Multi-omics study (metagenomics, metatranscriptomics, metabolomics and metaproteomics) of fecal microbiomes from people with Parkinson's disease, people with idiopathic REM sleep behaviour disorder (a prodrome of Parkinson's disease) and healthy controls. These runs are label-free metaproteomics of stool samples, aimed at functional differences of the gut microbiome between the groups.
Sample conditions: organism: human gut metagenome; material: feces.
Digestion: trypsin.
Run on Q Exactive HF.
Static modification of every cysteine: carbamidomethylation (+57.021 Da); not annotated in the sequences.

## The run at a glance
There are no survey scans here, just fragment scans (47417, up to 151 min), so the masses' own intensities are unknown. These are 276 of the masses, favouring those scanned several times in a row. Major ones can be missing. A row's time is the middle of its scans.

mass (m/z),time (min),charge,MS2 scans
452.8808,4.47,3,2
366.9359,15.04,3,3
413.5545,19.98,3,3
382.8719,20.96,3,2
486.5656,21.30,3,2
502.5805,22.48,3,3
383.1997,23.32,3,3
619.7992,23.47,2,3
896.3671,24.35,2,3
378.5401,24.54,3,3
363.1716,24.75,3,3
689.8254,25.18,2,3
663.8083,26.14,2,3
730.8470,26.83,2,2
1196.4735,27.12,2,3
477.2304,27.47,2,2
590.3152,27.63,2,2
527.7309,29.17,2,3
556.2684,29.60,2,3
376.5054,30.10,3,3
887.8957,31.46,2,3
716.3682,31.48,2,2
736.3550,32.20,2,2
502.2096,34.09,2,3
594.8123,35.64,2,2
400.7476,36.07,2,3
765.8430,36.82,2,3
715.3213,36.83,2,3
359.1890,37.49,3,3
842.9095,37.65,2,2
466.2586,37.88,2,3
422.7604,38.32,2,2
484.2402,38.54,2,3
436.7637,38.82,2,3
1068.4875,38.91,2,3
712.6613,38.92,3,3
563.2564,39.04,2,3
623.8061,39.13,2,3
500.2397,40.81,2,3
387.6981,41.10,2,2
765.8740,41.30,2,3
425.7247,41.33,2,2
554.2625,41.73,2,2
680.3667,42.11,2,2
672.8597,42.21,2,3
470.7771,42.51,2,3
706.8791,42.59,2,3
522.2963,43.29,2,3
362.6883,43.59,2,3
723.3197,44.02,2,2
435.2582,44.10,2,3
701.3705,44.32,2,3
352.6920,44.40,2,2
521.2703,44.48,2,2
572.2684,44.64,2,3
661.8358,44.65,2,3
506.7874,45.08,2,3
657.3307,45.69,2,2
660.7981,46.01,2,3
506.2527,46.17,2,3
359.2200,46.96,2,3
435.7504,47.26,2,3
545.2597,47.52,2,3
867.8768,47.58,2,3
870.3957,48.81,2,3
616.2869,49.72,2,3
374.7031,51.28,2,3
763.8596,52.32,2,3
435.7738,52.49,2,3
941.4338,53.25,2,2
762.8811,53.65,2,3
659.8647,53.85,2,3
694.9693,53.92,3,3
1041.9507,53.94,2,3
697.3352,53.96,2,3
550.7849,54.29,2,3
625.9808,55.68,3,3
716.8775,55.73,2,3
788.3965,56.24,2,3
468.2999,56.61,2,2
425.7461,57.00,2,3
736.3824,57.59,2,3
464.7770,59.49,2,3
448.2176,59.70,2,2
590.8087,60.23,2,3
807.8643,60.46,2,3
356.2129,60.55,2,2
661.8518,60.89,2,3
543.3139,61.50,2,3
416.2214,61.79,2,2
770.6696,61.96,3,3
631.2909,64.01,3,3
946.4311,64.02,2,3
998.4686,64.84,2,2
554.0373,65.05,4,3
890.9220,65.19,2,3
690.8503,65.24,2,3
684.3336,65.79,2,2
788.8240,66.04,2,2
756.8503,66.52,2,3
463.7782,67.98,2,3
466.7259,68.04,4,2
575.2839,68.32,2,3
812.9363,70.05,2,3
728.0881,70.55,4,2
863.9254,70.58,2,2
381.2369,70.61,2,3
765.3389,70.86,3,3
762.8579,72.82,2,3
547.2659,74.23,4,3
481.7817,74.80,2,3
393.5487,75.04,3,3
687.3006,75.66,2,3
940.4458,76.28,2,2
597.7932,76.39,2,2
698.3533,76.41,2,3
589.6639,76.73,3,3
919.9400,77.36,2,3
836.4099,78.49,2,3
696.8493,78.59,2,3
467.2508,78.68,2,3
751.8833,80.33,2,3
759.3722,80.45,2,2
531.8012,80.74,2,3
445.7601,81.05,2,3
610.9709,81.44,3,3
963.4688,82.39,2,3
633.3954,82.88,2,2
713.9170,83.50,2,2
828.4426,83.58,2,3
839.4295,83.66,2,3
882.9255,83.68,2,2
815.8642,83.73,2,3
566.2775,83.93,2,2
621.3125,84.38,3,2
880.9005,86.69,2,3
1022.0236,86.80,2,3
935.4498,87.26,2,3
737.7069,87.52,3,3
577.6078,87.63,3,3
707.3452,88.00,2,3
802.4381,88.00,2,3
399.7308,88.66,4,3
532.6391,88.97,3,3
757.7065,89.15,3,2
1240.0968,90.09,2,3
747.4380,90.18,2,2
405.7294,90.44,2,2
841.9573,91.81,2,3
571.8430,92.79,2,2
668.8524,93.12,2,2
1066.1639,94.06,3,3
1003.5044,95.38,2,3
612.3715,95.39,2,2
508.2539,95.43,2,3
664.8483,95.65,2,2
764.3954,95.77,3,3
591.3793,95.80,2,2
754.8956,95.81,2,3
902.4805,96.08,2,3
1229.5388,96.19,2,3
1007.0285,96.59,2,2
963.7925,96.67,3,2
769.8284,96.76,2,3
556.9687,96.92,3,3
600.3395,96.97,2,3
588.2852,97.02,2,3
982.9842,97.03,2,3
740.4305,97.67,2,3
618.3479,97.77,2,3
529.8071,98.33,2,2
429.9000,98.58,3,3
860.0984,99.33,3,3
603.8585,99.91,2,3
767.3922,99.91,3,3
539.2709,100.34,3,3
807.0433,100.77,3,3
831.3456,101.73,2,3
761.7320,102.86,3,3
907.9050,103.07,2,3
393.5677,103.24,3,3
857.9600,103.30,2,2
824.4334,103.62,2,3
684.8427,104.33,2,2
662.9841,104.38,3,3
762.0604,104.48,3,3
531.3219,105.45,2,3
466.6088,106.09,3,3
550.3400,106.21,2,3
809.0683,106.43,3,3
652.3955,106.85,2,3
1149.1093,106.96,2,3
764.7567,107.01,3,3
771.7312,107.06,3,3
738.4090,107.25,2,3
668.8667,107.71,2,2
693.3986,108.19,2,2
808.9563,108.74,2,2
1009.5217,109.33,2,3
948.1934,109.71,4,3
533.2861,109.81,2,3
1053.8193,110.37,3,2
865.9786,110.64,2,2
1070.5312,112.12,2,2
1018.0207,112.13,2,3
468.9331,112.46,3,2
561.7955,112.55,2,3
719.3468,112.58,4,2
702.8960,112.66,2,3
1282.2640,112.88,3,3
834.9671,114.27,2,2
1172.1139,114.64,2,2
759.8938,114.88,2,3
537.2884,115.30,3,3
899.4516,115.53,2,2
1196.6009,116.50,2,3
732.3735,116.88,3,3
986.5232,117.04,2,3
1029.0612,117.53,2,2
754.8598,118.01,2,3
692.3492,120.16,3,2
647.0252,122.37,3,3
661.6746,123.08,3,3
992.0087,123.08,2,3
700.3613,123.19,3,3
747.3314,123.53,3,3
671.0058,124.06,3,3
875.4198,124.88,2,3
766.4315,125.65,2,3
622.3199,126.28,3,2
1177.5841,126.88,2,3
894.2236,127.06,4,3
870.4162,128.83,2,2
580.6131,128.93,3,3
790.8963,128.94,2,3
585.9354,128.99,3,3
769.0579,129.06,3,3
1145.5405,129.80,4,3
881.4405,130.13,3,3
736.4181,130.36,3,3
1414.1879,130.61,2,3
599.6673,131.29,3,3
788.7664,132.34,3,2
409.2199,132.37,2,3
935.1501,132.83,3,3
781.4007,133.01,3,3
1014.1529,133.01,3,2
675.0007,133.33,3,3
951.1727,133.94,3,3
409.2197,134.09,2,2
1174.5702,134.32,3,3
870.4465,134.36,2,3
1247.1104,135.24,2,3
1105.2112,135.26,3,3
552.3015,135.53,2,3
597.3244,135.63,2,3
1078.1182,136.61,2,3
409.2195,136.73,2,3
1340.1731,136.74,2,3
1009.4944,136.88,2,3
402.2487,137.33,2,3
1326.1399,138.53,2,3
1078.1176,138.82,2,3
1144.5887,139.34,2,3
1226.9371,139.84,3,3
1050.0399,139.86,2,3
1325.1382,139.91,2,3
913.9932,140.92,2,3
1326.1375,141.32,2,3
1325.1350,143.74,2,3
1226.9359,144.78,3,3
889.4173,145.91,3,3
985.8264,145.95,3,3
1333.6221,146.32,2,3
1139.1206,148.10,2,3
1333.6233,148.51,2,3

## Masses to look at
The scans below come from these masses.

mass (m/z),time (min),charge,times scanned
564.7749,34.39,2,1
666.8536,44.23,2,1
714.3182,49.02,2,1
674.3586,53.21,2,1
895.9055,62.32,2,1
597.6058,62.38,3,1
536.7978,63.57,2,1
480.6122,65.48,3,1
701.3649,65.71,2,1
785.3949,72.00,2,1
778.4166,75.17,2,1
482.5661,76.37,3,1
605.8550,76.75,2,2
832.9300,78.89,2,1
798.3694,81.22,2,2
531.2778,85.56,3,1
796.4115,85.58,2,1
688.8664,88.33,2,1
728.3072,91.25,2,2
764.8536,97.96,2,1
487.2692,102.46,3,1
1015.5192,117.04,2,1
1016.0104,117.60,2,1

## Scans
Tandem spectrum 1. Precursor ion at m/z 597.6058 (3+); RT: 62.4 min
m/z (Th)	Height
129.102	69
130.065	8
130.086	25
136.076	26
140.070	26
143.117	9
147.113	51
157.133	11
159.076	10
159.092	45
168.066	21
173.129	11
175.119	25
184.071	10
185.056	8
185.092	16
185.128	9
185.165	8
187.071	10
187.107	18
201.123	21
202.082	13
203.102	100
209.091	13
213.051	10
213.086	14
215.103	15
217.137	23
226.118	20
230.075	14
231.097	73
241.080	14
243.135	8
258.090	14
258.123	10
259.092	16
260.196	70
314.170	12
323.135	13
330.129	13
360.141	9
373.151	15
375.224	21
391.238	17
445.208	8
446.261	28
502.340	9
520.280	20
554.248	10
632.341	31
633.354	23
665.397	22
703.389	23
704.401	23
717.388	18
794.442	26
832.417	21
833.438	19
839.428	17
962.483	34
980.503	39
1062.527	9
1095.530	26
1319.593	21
Ion assignments: 147.113 y1, 260.196 y2, 375.224 y3, 446.261 y4, 632.341 y5, 832.417 y7, 1319.593 y11, 230.075 b2, 129.102 y1-H2O, 130.086 y1-NH3, 213.051 b2-NH3, 202.082 a2, 330.129 EEA internal, 360.141 TEE internal, 373.151 WAD internal, 159.092 immonium W
First choice: NDNKPCTEEAWADLK
Assignment confidence: firm, 99%

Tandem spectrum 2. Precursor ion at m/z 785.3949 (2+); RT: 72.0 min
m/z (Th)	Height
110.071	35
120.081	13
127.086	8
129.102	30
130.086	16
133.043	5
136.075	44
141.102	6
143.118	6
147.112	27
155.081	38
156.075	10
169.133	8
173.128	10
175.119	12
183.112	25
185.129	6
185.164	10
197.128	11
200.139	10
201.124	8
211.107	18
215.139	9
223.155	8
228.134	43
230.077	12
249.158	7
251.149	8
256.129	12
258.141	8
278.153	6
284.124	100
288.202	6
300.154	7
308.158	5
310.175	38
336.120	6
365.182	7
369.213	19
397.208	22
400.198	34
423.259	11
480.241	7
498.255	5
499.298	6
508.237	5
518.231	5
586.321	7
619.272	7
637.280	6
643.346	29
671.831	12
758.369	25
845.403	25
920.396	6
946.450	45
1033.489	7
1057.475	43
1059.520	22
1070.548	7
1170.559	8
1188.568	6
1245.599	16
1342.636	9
Ion assignments: 147.112 y1, 310.175 y2, 423.259 y3, 586.321 y4, 643.346 y5, 758.369 y6, 845.403 y7, 946.450 y8, 1188.568 y10, 1245.599 y11, 1342.636 y12, 671.831 y12²⁺, 228.134 b2, 129.102 y1-H2O, 130.086 y1-NH3, 1170.559 y10-H2O, 211.107 b2-NH3, 308.158 b3-NH3, 365.182 b4-NH3, 200.139 a2, 127.086 PG-CO internal, 155.081 PG internal, 197.128 IT-H2O internal, 215.139 IT internal, 284.124 PGE internal, 300.154 GEI internal, 336.120 N[Deamidated]GY internal, 397.208 PGEI internal, 498.255 PGEIT internal, 136.075 immonium Y
First choice: LNPGEITSN[Deamidated]GYIYK
Assignment confidence: firm, 99%

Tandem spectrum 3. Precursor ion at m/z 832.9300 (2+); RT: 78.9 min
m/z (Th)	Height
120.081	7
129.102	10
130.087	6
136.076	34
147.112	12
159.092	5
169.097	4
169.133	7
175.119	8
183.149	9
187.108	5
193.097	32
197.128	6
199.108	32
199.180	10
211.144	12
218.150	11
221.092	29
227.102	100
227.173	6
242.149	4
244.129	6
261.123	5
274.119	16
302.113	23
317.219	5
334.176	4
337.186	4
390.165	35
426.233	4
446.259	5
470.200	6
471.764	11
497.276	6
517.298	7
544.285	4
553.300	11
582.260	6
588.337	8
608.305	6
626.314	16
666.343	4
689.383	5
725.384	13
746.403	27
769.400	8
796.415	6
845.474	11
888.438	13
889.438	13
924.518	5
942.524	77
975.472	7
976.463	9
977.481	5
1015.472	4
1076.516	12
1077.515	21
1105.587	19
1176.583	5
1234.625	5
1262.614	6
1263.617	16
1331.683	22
Ion assignments: 147.112 y1, 218.150 y2, 317.219 y3, 446.259 y4, 517.298 y5, 588.337 y6, 689.383 y7, 746.403 y8, 845.474 y9, 942.524 y10, 471.764 y10²⁺, 1105.587 y11, 553.300 y11²⁺, 1234.625 y12, 1331.683 y13, 666.343 y13²⁺, 221.092 b2, 334.176 b3, 1077.515 b10, 129.102 y1-H2O, 130.087 y1-NH3, 924.518 y10-H2O, 544.285 y11-H2O²⁺, 193.097 a2, 169.133 PV-CO internal, 183.149 IP-CO internal, 197.128 PV internal, 199.108 PE-CO internal, 211.144 IP internal, 227.102 PE internal, 244.129 TAA internal, 261.123 YP internal, 390.165 PEY internal, 426.233 PVGTA internal, 136.076 immonium Y
First choice: GYIPEYPVGTAAEVAK
Assignment confidence: firm, 99%

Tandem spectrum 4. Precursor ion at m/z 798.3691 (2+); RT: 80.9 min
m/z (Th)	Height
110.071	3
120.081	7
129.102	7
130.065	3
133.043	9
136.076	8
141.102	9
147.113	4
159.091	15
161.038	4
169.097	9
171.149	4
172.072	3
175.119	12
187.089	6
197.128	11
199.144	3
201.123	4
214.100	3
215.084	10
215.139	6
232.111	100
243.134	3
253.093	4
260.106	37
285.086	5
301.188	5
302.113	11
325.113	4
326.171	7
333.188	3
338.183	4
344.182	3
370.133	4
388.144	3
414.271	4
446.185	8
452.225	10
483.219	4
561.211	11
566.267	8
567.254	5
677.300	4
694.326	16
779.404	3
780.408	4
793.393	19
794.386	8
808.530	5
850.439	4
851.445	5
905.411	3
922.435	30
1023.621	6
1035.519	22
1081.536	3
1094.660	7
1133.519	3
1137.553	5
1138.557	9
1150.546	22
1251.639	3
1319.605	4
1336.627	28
Ion assignments: 175.119 y1, 338.183 y2, 452.225 y3, 566.267 y4, 694.326 y5, 793.393 y6, 922.435 y7, 1035.519 y8, 1150.546 y9, 1336.627 y10, 260.106 b2, 446.185 b3, 561.211 b4, 677.300 y5-NH3, 905.411 y7-NH3, 1133.519 y9-NH3, 1319.605 y10-NH3, 133.043 a1, 232.111 a2, 215.139 IE-CO internal, 243.134 IE internal, 302.113 WD internal, 136.076 immonium Y, 159.091 immonium W
First choice: CVWDIEVQNNYR
Assignment confidence: firm, 99%

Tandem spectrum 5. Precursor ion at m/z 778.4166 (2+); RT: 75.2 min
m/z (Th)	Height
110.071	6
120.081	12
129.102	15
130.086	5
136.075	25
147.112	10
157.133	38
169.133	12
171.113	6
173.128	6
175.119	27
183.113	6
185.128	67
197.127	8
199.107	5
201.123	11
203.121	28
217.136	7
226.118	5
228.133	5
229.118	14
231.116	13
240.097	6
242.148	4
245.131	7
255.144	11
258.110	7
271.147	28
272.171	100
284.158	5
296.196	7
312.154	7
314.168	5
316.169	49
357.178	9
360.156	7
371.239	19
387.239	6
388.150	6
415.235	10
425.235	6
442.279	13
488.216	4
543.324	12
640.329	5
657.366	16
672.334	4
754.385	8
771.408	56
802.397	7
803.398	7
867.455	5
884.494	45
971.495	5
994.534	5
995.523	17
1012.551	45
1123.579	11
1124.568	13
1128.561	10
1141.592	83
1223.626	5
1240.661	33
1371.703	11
Ion assignments: 175.119 y1, 272.171 y2, 371.239 y3, 442.279 y4, 543.324 y5, 657.366 y6, 771.408 y7, 884.494 y8, 1012.551 y9, 1141.592 y10, 1240.661 y11, 1371.703 y12, 185.128 b2, 316.169 b3, 415.235 b4, 672.334 b6, 255.144 y2-NH3, 754.385 y7-NH3, 994.534 y9-H2O, 995.523 y9-NH3, 1123.579 y10-H2O, 1124.568 y10-NH3, 1223.626 y11-NH3, 157.133 a2, 387.239 a4, 169.133 VP-CO internal, 171.113 AV internal, 197.127 VP internal, 201.123 VE-CO internal, 203.121 MV-CO internal, 217.136 LM-CO internal, 228.133 LN internal, 229.118 VE internal, 231.116 MV internal, 242.148 QL internal, 245.131 LM internal, 357.178 VEQ internal, 360.156 MVE internal, 488.216 MVEQ internal
First choice: ALMVEQLNNTAVPR
Assignment confidence: firm, 99%

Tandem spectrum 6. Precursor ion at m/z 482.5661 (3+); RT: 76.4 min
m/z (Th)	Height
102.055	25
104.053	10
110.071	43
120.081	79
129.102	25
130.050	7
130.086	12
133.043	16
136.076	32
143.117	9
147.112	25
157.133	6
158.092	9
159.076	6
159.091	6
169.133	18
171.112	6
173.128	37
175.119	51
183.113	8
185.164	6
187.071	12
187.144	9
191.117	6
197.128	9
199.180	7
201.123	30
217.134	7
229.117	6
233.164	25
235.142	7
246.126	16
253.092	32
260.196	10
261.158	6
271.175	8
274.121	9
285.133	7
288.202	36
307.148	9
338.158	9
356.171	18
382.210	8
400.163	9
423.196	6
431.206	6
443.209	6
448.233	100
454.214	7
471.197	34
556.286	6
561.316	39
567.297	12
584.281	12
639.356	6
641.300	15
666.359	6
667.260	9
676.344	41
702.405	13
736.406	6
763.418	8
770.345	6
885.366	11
Ion assignments: 175.119 y1, 288.202 y2, 448.233 y3, 561.316 y4, 676.344 y5, 356.171 b3, 471.197 b4, 584.281 b5, 641.300 b6, 770.345 b7, 885.366 b8, 158.092 y1-NH3, 271.175 y2-NH3, 431.206 y3-NH3, 423.196 y7-NH3²⁺, 338.158 b3-H2O, 191.117 a2, 556.286 a5, 143.117 LG-CO internal, 159.076 GE-CO internal, 171.112 LG internal, 187.071 GE internal, 201.123 DL-CO internal, 229.117 DL internal, 246.126 LC-CO internal, 253.092 HD internal, 274.121 LC internal, 285.133 FH internal, 400.163 FHD internal, 102.055 immonium E, 110.071 immonium H, 120.081 immonium F, 133.043 immonium C(cam)
First choice: AFHDLGEDLCLR
Assignment confidence: firm, 99%

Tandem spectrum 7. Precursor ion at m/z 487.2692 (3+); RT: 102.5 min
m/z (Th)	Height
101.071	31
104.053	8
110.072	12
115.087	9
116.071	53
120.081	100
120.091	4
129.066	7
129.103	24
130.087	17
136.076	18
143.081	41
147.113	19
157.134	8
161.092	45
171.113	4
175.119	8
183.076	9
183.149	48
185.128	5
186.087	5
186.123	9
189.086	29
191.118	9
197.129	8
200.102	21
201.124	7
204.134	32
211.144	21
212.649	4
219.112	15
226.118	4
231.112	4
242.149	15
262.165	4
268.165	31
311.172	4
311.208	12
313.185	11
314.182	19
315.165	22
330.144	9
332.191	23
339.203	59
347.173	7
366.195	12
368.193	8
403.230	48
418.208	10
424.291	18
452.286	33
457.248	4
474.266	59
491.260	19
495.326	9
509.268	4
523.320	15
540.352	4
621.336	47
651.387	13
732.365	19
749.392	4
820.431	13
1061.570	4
Ion assignments: 147.113 y1, 204.134 y2, 332.191 y3, 403.230 y4, 474.266 y5, 621.336 y6, 311.172 y6²⁺, 749.392 y7, 820.431 y8, 1061.570 y11, 189.086 b2, 129.103 y1-H2O, 130.087 y1-NH3, 186.123 y2-H2O, 314.182 y3-H2O, 315.165 y3-NH3, 732.365 y7-NH3, 509.268 b6-H2O, 161.092 a2, 115.087 AA-CO internal, 129.066 GA internal, 143.081 AA internal, 157.134 AI-CO internal, 171.113 LG internal, 183.149 PL-CO internal, 185.128 AI internal, 186.087 QG internal, 191.118 FA-CO internal, 200.102 AQ internal, 211.144 PL internal, 219.112 FA internal, 242.149 LGA internal, 268.165 PLG internal, 313.185 IAQ internal, 339.203 PLGA internal, 347.173 AQF internal, 418.208 AQFA internal, 452.286 PLGAI internal, 523.320 PLGAIA internal, 101.071 immonium Q, 120.081 immonium F
First choice: STPLGAIAQFAAQGK
Assignment confidence: firm, 99%

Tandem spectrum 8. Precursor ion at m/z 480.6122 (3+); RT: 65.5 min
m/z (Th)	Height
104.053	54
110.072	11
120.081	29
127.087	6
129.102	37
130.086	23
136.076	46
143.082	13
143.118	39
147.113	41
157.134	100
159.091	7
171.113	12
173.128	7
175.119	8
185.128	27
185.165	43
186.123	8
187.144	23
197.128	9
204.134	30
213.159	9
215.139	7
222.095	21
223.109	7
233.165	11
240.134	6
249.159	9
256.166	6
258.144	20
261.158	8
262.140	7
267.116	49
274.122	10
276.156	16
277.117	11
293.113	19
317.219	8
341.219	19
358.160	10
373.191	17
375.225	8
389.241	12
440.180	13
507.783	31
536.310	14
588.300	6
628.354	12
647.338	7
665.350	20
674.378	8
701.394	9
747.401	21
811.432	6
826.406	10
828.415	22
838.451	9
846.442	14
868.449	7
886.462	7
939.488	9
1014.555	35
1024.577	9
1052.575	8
Ion assignments: 147.113 y1, 204.134 y2, 317.219 y3, 674.378 y6, 1014.555 y9, 507.783 y9²⁺, 628.354 y12²⁺, 185.128 b2, 256.166 b3, 129.102 y1-H2O, 130.086 y1-NH3, 186.123 y2-H2O, 157.134 a2, 358.160 DEL internal
First choice: AIAAVPSRDELLGK
Assignment confidence: firm, 99%

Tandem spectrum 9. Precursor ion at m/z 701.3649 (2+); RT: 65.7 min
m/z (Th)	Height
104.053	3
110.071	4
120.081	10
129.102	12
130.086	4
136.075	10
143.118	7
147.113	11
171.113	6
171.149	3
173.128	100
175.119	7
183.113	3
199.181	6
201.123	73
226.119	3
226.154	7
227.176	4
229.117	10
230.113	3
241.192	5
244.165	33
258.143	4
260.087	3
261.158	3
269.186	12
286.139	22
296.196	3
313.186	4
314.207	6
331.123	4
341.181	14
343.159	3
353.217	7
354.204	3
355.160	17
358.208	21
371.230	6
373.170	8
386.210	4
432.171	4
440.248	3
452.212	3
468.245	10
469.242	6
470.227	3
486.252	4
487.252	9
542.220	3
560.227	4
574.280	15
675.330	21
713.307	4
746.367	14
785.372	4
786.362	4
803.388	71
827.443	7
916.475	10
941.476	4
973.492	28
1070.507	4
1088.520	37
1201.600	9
Ion assignments: 147.113 y1, 244.165 y2, 358.208 y3, 487.252 y4, 574.280 y5, 675.330 y6, 746.367 y7, 803.388 y8, 916.475 y9, 973.492 y10, 1088.520 y11, 1201.600 y12, 201.123 b2, 314.207 b3, 486.252 b5, 129.102 y1-H2O, 130.086 y1-NH3, 226.154 y2-H2O, 341.181 y3-NH3, 469.242 y4-H2O, 470.227 y4-NH3, 785.372 y8-H2O, 786.362 y8-NH3, 1070.507 y11-H2O, 183.113 b2-H2O, 296.196 b3-H2O, 468.245 b5-H2O, 173.128 a2, 143.118 GL-CO internal, 171.113 GL internal, 199.181 LI-CO internal, 227.176 LI internal, 229.117 ID internal, 230.113 GAT internal, 286.139 IDG internal, 331.123 SEN internal, 343.159 DGLG internal, 432.171 TSEN internal
First choice: SLIDGLGATSENPK
Assignment confidence: firm, 99%

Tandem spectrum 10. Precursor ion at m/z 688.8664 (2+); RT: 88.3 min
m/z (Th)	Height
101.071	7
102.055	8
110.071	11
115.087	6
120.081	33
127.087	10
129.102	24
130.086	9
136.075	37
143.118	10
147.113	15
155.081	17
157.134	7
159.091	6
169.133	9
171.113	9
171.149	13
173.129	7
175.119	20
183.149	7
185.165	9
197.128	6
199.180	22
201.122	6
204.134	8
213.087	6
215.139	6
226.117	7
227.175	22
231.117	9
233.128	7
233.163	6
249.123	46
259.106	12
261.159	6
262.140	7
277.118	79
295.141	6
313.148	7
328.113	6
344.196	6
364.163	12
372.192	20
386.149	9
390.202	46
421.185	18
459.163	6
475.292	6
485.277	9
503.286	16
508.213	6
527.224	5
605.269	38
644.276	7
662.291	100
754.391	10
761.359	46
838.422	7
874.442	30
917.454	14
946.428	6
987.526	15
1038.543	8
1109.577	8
Ion assignments: 147.113 y1, 204.134 y2, 364.163 y3, 421.185 y4, 508.213 y5, 605.269 y6, 662.291 y7, 761.359 y8, 874.442 y9, 987.526 y10, 277.118 b2, 390.202 b3, 503.286 b4, 129.102 y1-H2O, 130.086 y1-NH3, 644.276 y7-H2O, 259.106 b2-H2O, 372.192 b3-H2O, 485.277 b4-H2O, 102.055 a1, 249.123 a2, 475.292 a4, 127.087 GP-CO internal, 155.081 GP internal, 199.180 II-CO internal, 227.175 II internal, 233.163 FI-CO internal, 261.159 FI internal, 459.163 PSGCG internal, 120.081 immonium F
First choice: EFIILVGPSGCGK
Assignment confidence: firm, 99%

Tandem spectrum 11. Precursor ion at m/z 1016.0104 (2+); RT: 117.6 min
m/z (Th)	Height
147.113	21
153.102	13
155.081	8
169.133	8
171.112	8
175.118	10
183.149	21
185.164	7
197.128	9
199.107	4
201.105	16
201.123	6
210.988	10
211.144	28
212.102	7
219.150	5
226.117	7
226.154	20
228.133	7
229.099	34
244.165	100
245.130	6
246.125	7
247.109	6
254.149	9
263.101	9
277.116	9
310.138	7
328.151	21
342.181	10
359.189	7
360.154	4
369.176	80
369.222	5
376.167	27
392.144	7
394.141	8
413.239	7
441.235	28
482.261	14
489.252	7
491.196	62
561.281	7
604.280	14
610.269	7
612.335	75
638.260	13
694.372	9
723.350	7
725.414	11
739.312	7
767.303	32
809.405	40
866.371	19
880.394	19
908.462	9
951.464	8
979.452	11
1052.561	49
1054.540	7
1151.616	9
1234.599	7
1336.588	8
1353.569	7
Ion assignments: 147.113 y1, 244.165 y2, 359.189 y3, 612.335 y6, 725.414 y7, 1052.561 y10, 1151.616 y11, 211.144 b2, 342.181 b3, 489.252 b4, 604.280 b5, 880.394 b7, 979.452 b8, 226.154 y2-H2O, 441.235 y4-NH3, 183.149 a2, 951.464 a8, 254.149 PGV internal, 310.138 PTE-H2O internal, 328.151 PTE internal, 369.176 PGVD internal, 376.167 PMF internal, 392.144 N[Deamidated]FE internal, 394.141 MFN[Deamidated] internal, 491.196 PMFN[Deamidated] internal, 638.260 PMFN[Deamidated]F internal, 767.303 PMFN[Deamidated]FE internal
First choice: IPMFN[Deamidated]FEVPTELPGVDPK
Assignment confidence: firm, 99%

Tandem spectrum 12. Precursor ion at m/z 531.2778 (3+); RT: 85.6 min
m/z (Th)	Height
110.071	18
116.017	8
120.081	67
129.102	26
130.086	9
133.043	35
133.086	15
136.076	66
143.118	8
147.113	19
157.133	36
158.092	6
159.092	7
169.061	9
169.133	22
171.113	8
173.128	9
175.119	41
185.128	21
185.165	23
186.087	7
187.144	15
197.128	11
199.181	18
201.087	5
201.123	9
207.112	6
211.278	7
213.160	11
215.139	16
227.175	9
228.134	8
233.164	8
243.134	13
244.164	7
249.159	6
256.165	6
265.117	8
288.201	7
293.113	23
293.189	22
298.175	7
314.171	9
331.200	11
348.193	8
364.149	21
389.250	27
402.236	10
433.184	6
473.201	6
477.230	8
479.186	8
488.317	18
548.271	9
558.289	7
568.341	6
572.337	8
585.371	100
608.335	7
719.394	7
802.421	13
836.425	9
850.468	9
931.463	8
Ion assignments: 175.119 y1, 288.201 y2, 389.250 y3, 488.317 y4, 585.371 y5, 293.189 y5²⁺, 802.421 y7, 931.463 y8, 185.128 b2, 348.193 b3, 477.230 b4, 548.271 b5, 158.092 y1-NH3, 568.341 y5-NH3, 157.133 a2, 169.133 PV-CO internal, 173.128 VT-CO internal, 187.144 TI-CO internal, 197.128 PV internal, 201.087 EA internal, 201.123 VT internal, 215.139 TI internal, 243.134 LE internal, 265.117 YE-CO internal, 293.113 YE internal, 298.175 PVT internal, 314.171 EAL internal, 364.149 YEA internal, 133.043 immonium C(cam), 136.076 immonium Y
First choice: ALYEALEGCPVTIR
Assignment confidence: firm, 99%

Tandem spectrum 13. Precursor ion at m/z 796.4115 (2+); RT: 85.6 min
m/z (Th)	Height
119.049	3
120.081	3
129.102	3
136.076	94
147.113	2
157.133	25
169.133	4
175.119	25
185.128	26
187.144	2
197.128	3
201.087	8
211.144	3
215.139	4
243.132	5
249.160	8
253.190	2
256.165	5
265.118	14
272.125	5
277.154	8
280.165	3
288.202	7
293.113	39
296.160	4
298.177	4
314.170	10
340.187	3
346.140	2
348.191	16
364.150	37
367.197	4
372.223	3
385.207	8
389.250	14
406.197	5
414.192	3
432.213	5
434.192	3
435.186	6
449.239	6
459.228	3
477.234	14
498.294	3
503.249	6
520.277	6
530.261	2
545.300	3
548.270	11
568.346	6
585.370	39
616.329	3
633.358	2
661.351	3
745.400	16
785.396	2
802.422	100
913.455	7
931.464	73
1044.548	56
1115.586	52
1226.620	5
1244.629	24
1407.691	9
Same neutral mass as scan 12, in a different charge state and at about the same time. Recurring here: that scan's b4, b5, y1, y2, y3, y5, y7 and y8.
Ion assignments: 175.119 y1, 288.202 y2, 389.250 y3, 585.370 y5, 745.400 y6, 802.422 y7, 931.464 y8, 1044.548 y9, 1115.586 y10, 1244.629 y11, 1407.691 y12, 185.128 b2, 348.191 b3, 477.234 b4, 548.270 b5, 661.351 b6, 372.223 y3-NH3, 568.346 y5-NH3, 785.396 y7-NH3, 913.455 y8-H2O, 1226.620 y11-H2O, 459.228 b4-H2O, 530.261 b5-H2O, 157.133 a2, 449.239 a4, 520.277 a5, 633.358 a6, 169.133 PV-CO internal, 187.144 TI-CO internal, 197.128 PV internal, 201.087 EA internal, 215.139 TI internal, 243.132 LE internal, 249.160 LY-CO internal, 265.118 YE-CO internal, 277.154 LY internal, 280.165 PVT-H2O internal, 293.113 YE internal, 296.160 EAL-H2O internal, 298.177 PVT internal, 314.170 EAL internal, 346.140 YEA-H2O internal, 364.150 YEA internal, 406.197 LYE internal, 136.076 immonium Y
First choice: ALYEALEGCPVTIR
Assignment confidence: firm, 99%

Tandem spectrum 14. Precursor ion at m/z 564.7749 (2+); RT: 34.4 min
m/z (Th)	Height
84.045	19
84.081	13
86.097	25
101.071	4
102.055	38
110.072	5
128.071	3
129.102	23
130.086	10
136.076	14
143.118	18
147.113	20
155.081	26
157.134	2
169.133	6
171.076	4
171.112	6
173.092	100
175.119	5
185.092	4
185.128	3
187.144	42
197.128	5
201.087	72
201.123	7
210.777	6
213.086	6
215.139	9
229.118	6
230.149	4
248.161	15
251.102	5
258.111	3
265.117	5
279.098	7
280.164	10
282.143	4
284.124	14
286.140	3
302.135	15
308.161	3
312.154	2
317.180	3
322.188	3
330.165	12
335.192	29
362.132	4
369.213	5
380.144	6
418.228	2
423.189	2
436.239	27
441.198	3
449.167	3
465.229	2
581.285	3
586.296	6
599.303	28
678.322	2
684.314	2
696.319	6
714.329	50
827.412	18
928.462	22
Ion assignments: 147.113 y1, 248.161 y2, 335.192 y3, 436.239 y4, 599.303 y5, 714.329 y6, 827.412 y7, 928.462 y8, 201.087 b2, 302.135 b3, 129.102 y1-H2O, 130.086 y1-NH3, 230.149 y2-H2O, 317.180 y3-H2O, 418.228 y4-H2O, 696.319 y6-H2O, 284.124 b3-H2O, 173.092 a2, 187.144 TL-CO internal, 197.128 TL-H2O internal, 201.123 LD-CO internal, 215.139 TL internal, 229.118 LD internal, 251.102 DY-CO internal, 265.117 YT internal, 279.098 DY internal, 312.154 TLD-H2O internal, 330.165 TLD internal, 362.132 DYT-H2O internal, 380.144 DYT internal, 84.045 immonium E-H2O, 84.081 immonium K-NH3, 86.097 immonium L/I, 102.055 immonium E, 136.076 immonium Y
First choice: AETLDYTSTK
Assignment confidence: firm, 99%

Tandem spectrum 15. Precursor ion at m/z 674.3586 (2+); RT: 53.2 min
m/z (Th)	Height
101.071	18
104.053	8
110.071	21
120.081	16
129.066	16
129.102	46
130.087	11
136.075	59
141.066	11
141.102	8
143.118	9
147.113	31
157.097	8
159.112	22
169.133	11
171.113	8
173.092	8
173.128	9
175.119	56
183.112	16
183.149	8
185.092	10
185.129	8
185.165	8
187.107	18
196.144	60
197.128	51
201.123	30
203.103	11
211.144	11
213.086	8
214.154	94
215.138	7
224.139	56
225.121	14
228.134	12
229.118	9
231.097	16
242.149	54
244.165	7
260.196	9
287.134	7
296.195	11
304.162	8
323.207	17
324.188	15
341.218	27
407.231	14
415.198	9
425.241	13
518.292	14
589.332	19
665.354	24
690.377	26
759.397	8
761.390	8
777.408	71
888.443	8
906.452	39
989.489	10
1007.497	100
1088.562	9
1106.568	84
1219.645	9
Ion assignments: 175.119 y1, 304.162 y2, 518.292 y4, 589.332 y5, 690.377 y6, 777.408 y7, 906.452 y8, 1007.497 y9, 1106.568 y10, 1219.645 y11, 242.149 b2, 341.218 b3, 287.134 y2-NH3, 888.443 y8-H2O, 989.489 y9-H2O, 1088.562 y10-H2O, 224.139 b2-H2O, 225.121 b2-NH3, 323.207 b3-H2O, 324.188 b3-NH3, 425.241 b4-NH3, 101.071 a1, 214.154 a2, 665.354 precursor-H2O²⁺, 173.092 TA internal, 173.128 VT-CO internal, 183.112 VT-H2O internal, 197.128 TL-H2O internal, 201.123 VT internal, 203.103 TE-CO internal, 213.086 TE-H2O internal, 215.138 TL internal, 231.097 TE internal
First choice: QLVTESTATLER
Assignment confidence: firm, 99%

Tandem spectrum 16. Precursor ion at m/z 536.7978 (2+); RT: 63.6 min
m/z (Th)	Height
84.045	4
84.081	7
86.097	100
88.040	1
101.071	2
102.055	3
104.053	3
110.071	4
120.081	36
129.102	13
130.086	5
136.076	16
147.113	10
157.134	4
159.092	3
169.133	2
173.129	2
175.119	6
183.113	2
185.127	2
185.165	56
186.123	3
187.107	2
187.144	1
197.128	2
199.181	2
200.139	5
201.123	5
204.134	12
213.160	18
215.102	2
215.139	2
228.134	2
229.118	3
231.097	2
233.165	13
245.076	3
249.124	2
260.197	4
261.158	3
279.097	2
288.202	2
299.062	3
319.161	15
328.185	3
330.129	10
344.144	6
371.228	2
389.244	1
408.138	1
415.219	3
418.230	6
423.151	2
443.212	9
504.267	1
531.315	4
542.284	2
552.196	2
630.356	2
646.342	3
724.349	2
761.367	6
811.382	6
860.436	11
Ion assignments: 147.113 y1, 204.134 y2, 319.161 y3, 418.230 y4, 531.315 y5, 646.342 y6, 761.367 y7, 860.436 y8, 213.160 b2, 542.284 b5, 129.102 y1-H2O, 130.086 y1-NH3, 186.123 y2-H2O, 187.107 y2-NH3, 185.165 a2, 201.123 DL-CO internal, 215.102 VD internal, 229.118 DL internal, 328.185 IVD internal, 330.129 VDD internal, 344.144 DDL internal, 443.212 IVDD internal, 84.081 immonium K-NH3, 86.097 immonium L/I, 88.040 immonium D
First choice: VIVDDLVDGK
Assignment confidence: firm, 99%

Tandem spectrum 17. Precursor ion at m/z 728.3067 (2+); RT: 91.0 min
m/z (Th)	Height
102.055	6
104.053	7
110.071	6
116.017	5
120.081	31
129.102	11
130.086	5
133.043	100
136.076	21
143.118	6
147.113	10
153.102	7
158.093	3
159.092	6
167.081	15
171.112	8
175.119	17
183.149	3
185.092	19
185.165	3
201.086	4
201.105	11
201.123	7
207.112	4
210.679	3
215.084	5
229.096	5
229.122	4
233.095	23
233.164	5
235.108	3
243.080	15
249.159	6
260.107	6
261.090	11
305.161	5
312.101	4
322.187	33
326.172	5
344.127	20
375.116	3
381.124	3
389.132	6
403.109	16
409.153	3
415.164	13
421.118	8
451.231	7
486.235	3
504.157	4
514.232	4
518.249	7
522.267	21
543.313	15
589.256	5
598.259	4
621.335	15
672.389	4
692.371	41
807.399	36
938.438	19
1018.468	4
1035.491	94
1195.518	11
Ion assignments: 175.119 y1, 322.187 y2, 451.231 y3, 522.267 y4, 621.335 y5, 692.371 y6, 807.399 y7, 938.438 y8, 1035.491 y9, 518.249 y9²⁺, 1195.518 y10, 598.259 y10²⁺, 261.090 b2, 421.118 b3, 158.093 y1-NH3, 305.161 y2-NH3, 1018.468 y9-NH3, 589.256 y10-H2O²⁺, 243.080 b2-H2O, 403.109 b3-H2O, 102.055 a1, 233.095 a2, 143.118 AV-CO internal, 171.112 AV internal, 201.086 AE internal, 344.127 PMD internal, 389.132 MCP internal, 415.164 PMDA internal, 504.157 CPMD internal, 514.232 PMDAV internal, 104.053 immonium M, 120.081 immonium F, 133.043 immonium C(cam)
First choice: EMCPMDAVAEFR
Assignment confidence: firm, 99%

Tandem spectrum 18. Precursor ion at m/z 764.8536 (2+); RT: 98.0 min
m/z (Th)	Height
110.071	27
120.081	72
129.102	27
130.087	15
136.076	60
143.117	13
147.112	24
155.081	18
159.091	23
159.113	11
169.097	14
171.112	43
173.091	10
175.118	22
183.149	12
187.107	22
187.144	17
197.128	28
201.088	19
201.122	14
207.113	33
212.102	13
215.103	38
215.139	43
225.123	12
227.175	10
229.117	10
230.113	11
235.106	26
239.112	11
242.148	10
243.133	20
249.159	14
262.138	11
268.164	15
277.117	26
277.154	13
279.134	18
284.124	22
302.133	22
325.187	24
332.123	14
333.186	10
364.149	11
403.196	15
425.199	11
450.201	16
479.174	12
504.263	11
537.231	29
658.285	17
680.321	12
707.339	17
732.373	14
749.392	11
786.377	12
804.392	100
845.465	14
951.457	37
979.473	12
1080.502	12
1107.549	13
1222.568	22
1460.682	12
Ion assignments: 147.112 y1, 262.138 y2, 450.201 y4, 537.231 y5, 707.339 y7, 804.392 y8, 951.457 y9, 1080.502 y10, 215.103 b2, 302.133 b3, 129.102 y1-H2O, 130.087 y1-NH3, 786.377 y8-H2O, 284.124 b3-H2O, 187.107 a2, 268.164 PGL internal, 364.149 SFE internal, 479.174 DSFE internal, 120.081 immonium F
First choice: VDSFEFPGLSGMDK
Assignment confidence: firm, 99%

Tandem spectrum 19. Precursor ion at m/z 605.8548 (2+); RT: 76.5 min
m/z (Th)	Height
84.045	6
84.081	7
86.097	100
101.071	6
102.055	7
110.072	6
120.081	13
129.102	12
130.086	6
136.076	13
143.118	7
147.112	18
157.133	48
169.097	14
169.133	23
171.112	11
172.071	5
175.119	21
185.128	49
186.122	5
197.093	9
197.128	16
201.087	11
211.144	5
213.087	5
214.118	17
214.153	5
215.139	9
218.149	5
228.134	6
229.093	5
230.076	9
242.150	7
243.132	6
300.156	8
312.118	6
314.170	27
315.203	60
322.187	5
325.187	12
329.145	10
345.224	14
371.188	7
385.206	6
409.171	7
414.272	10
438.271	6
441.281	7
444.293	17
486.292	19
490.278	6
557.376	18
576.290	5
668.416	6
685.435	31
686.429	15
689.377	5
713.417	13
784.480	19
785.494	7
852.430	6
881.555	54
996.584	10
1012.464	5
Ion assignments: 147.112 y1, 486.292 y4, 185.128 b2, 314.170 b3, 129.102 y1-H2O, 130.086 y1-NH3, 157.133 a2, 300.156 ELG internal, 84.045 immonium E-H2O, 84.081 immonium K-NH3, 86.097 immonium L/I, 101.071 immonium Q, 102.055 immonium E
First choice: IAELGIQELPK
Assignment confidence: speculative, 35%

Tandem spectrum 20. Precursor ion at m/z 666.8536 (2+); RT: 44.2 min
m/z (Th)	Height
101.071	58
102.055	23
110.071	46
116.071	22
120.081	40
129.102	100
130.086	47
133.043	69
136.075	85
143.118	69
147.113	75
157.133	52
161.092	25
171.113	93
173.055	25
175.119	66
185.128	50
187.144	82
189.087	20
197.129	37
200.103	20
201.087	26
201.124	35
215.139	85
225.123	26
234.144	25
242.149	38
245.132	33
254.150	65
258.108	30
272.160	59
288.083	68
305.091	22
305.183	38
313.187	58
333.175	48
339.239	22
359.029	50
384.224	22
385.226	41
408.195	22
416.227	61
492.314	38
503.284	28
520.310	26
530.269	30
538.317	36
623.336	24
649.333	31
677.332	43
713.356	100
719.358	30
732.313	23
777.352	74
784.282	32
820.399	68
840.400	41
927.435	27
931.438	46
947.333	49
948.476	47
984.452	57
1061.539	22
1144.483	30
Ion assignments: 147.113 y1, 333.175 y3, 503.284 y5, 719.358 y7, 820.399 y8, 948.476 y9, 1061.539 y10, 171.113 b2, 272.160 b3, 129.102 y1-H2O, 130.086 y1-NH3, 931.438 y9-NH3, 254.150 b3-H2O, 143.118 a2, 242.149 GIA internal, 101.071 immonium Q, 102.055 immonium E
First choice: VATIQTSEGIADK
Assignment confidence: firm, 99%

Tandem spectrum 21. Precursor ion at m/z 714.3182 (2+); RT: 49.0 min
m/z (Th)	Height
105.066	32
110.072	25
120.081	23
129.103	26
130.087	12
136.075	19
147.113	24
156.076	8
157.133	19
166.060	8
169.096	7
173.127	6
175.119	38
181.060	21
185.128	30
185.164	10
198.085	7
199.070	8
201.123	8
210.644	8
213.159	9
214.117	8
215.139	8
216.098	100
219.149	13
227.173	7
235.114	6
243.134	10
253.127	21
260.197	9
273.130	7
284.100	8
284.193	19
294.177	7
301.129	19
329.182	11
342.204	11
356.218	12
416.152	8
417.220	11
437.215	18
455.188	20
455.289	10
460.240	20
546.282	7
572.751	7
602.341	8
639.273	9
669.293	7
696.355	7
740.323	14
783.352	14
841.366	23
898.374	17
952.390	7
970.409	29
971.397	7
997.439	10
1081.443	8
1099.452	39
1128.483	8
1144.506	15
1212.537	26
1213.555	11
Ion assignments: 175.119 y1, 437.215 y3, 639.273 y5, 740.323 y6, 841.366 y7, 970.409 y8, 1099.452 y9, 1212.537 y10, 216.098 b2, 329.182 b3, 1081.443 y9-H2O, 198.085 b2-H2O, 199.070 b2-NH3, 120.081 immonium F
First choice: SQIEETTSDFDR
Assignment confidence: firm, 99%
Another precursor seems to contribute: ALVFVDNHDNQR, charge 2, m/z 714.36; its peaks: 185.128 b2, 417.220 y3, 783.352 y6, 898.374 y7, 997.439 y8, 1144.506 y9

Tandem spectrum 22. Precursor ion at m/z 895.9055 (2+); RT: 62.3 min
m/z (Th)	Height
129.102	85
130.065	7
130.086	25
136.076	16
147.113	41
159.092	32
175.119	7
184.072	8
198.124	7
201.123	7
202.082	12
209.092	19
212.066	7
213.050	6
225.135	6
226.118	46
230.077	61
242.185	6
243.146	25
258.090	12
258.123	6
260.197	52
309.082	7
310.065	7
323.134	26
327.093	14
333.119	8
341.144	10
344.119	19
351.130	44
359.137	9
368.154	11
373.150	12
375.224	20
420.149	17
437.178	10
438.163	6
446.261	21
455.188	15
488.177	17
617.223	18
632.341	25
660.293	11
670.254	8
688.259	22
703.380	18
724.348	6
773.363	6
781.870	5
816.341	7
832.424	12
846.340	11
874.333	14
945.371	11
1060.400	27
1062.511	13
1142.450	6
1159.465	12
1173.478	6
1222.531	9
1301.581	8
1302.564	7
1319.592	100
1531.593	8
Same neutral mass as scan 1, at another charge and at about the same time. Shared peaks include that scan's b2, y1, y2, y3, y4, y5, y7 and y11.
Ion assignments: 147.113 y1, 260.197 y2, 375.224 y3, 446.261 y4, 632.341 y5, 703.380 y6, 832.424 y7, 1062.511 y9, 1222.531 y10, 1319.592 y11, 660.293 y11²⁺, 724.348 y12²⁺, 230.077 b2, 344.119 b3, 1159.465 b10, 1531.593 b13, 129.102 y1-H2O, 130.086 y1-NH3, 242.185 y2-H2O, 1301.581 y11-H2O, 1302.564 y11-NH3, 212.066 b2-H2O, 213.050 b2-NH3, 327.093 b3-NH3, 455.188 b4-NH3, 1142.450 b10-NH3, 202.082 a2, 243.146 NK internal, 258.090 PC internal, 258.123 AW internal, 359.137 PCT internal, 373.150 WAD internal, 488.177 PCTE internal, 617.223 PCTEE internal, 688.259 PCTEEA internal, 159.092 immonium W
First choice: NDNKPCTEEAWADLK
Assignment confidence: firm, 99%

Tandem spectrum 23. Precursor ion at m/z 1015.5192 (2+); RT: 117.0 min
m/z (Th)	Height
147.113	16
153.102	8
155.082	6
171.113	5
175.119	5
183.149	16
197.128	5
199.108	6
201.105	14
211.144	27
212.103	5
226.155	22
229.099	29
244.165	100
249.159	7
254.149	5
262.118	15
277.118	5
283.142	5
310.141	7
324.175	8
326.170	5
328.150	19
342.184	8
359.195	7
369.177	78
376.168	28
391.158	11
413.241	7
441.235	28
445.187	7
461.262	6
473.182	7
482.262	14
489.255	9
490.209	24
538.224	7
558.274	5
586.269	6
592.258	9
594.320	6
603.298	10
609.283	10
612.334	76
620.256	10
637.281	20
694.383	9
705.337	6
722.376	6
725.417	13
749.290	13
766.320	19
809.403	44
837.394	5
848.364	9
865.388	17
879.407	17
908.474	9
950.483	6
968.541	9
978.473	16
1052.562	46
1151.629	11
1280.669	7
Compared with scan 11, the neutral mass is about 0.98 Da lighter. The peaks in common include scan 11's b4, y1, y2, y3, y6, y7, y10 and y11. Shifted by that mass: scan 11's b5 to 603.298, b7 to 879.407, b8 to 978.473.
Ion assignments: 147.113 y1, 244.165 y2, 359.195 y3, 612.334 y6, 725.417 y7, 1052.562 y10, 1151.629 y11, 1280.669 y12, 211.144 b2, 342.184 b3, 489.255 b4, 603.298 b5, 879.407 b7, 978.473 b8, 226.155 y2-H2O, 441.235 y4-NH3, 594.320 y6-H2O, 324.175 b3-H2O, 586.269 b5-NH3, 183.149 a2, 950.483 a8, 155.082 PG internal, 171.113 PT-CO internal, 197.128 VP internal, 199.108 PT internal, 201.105 PM-CO internal, 229.099 PM internal, 254.149 PGV internal, 262.118 FN internal, 277.118 FE internal, 310.141 PTE-H2O internal, 326.170 EVP internal, 328.150 PTE internal, 369.177 PGVD internal, 376.168 PMF internal, 391.158 NFE internal, 490.209 PMFN internal, 637.281 PMFNF internal, 766.320 PMFNFE internal
First choice: IPMFNFEVPTELPGVDPK
Assignment confidence: firm, 99%

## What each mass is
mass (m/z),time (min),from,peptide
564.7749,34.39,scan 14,AETLDYTSTK
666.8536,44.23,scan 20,VATIQTSEGIADK
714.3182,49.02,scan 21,SQIEETTSDFDR
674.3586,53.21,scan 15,QLVTESTATLER
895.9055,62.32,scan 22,NDNKPCTEEAWADLK
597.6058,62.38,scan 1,NDNKPCTEEAWADLK
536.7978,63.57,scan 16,VIVDDLVDGK
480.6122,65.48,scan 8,AIAAVPSRDELLGK
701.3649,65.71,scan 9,SLIDGLGATSENPK
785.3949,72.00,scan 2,LNPGEITSN[Deamidated]GYIYK
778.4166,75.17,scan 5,ALMVEQLNNTAVPR
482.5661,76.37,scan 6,AFHDLGEDLCLR
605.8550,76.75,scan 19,IAELGIQELPK (only a guess)
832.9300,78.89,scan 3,GYIPEYPVGTAAEVAK
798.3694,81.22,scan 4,CVWDIEVQNNYR
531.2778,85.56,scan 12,ALYEALEGCPVTIR
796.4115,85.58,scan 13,ALYEALEGCPVTIR
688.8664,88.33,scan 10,EFIILVGPSGCGK
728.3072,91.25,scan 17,EMCPMDAVAEFR
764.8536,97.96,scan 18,VDSFEFPGLSGMDK
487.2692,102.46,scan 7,STPLGAIAQFAAQGK
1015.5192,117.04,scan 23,IPMFNFEVPTELPGVDPK
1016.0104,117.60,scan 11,IPMFN[Deamidated]FEVPTELPGVDPK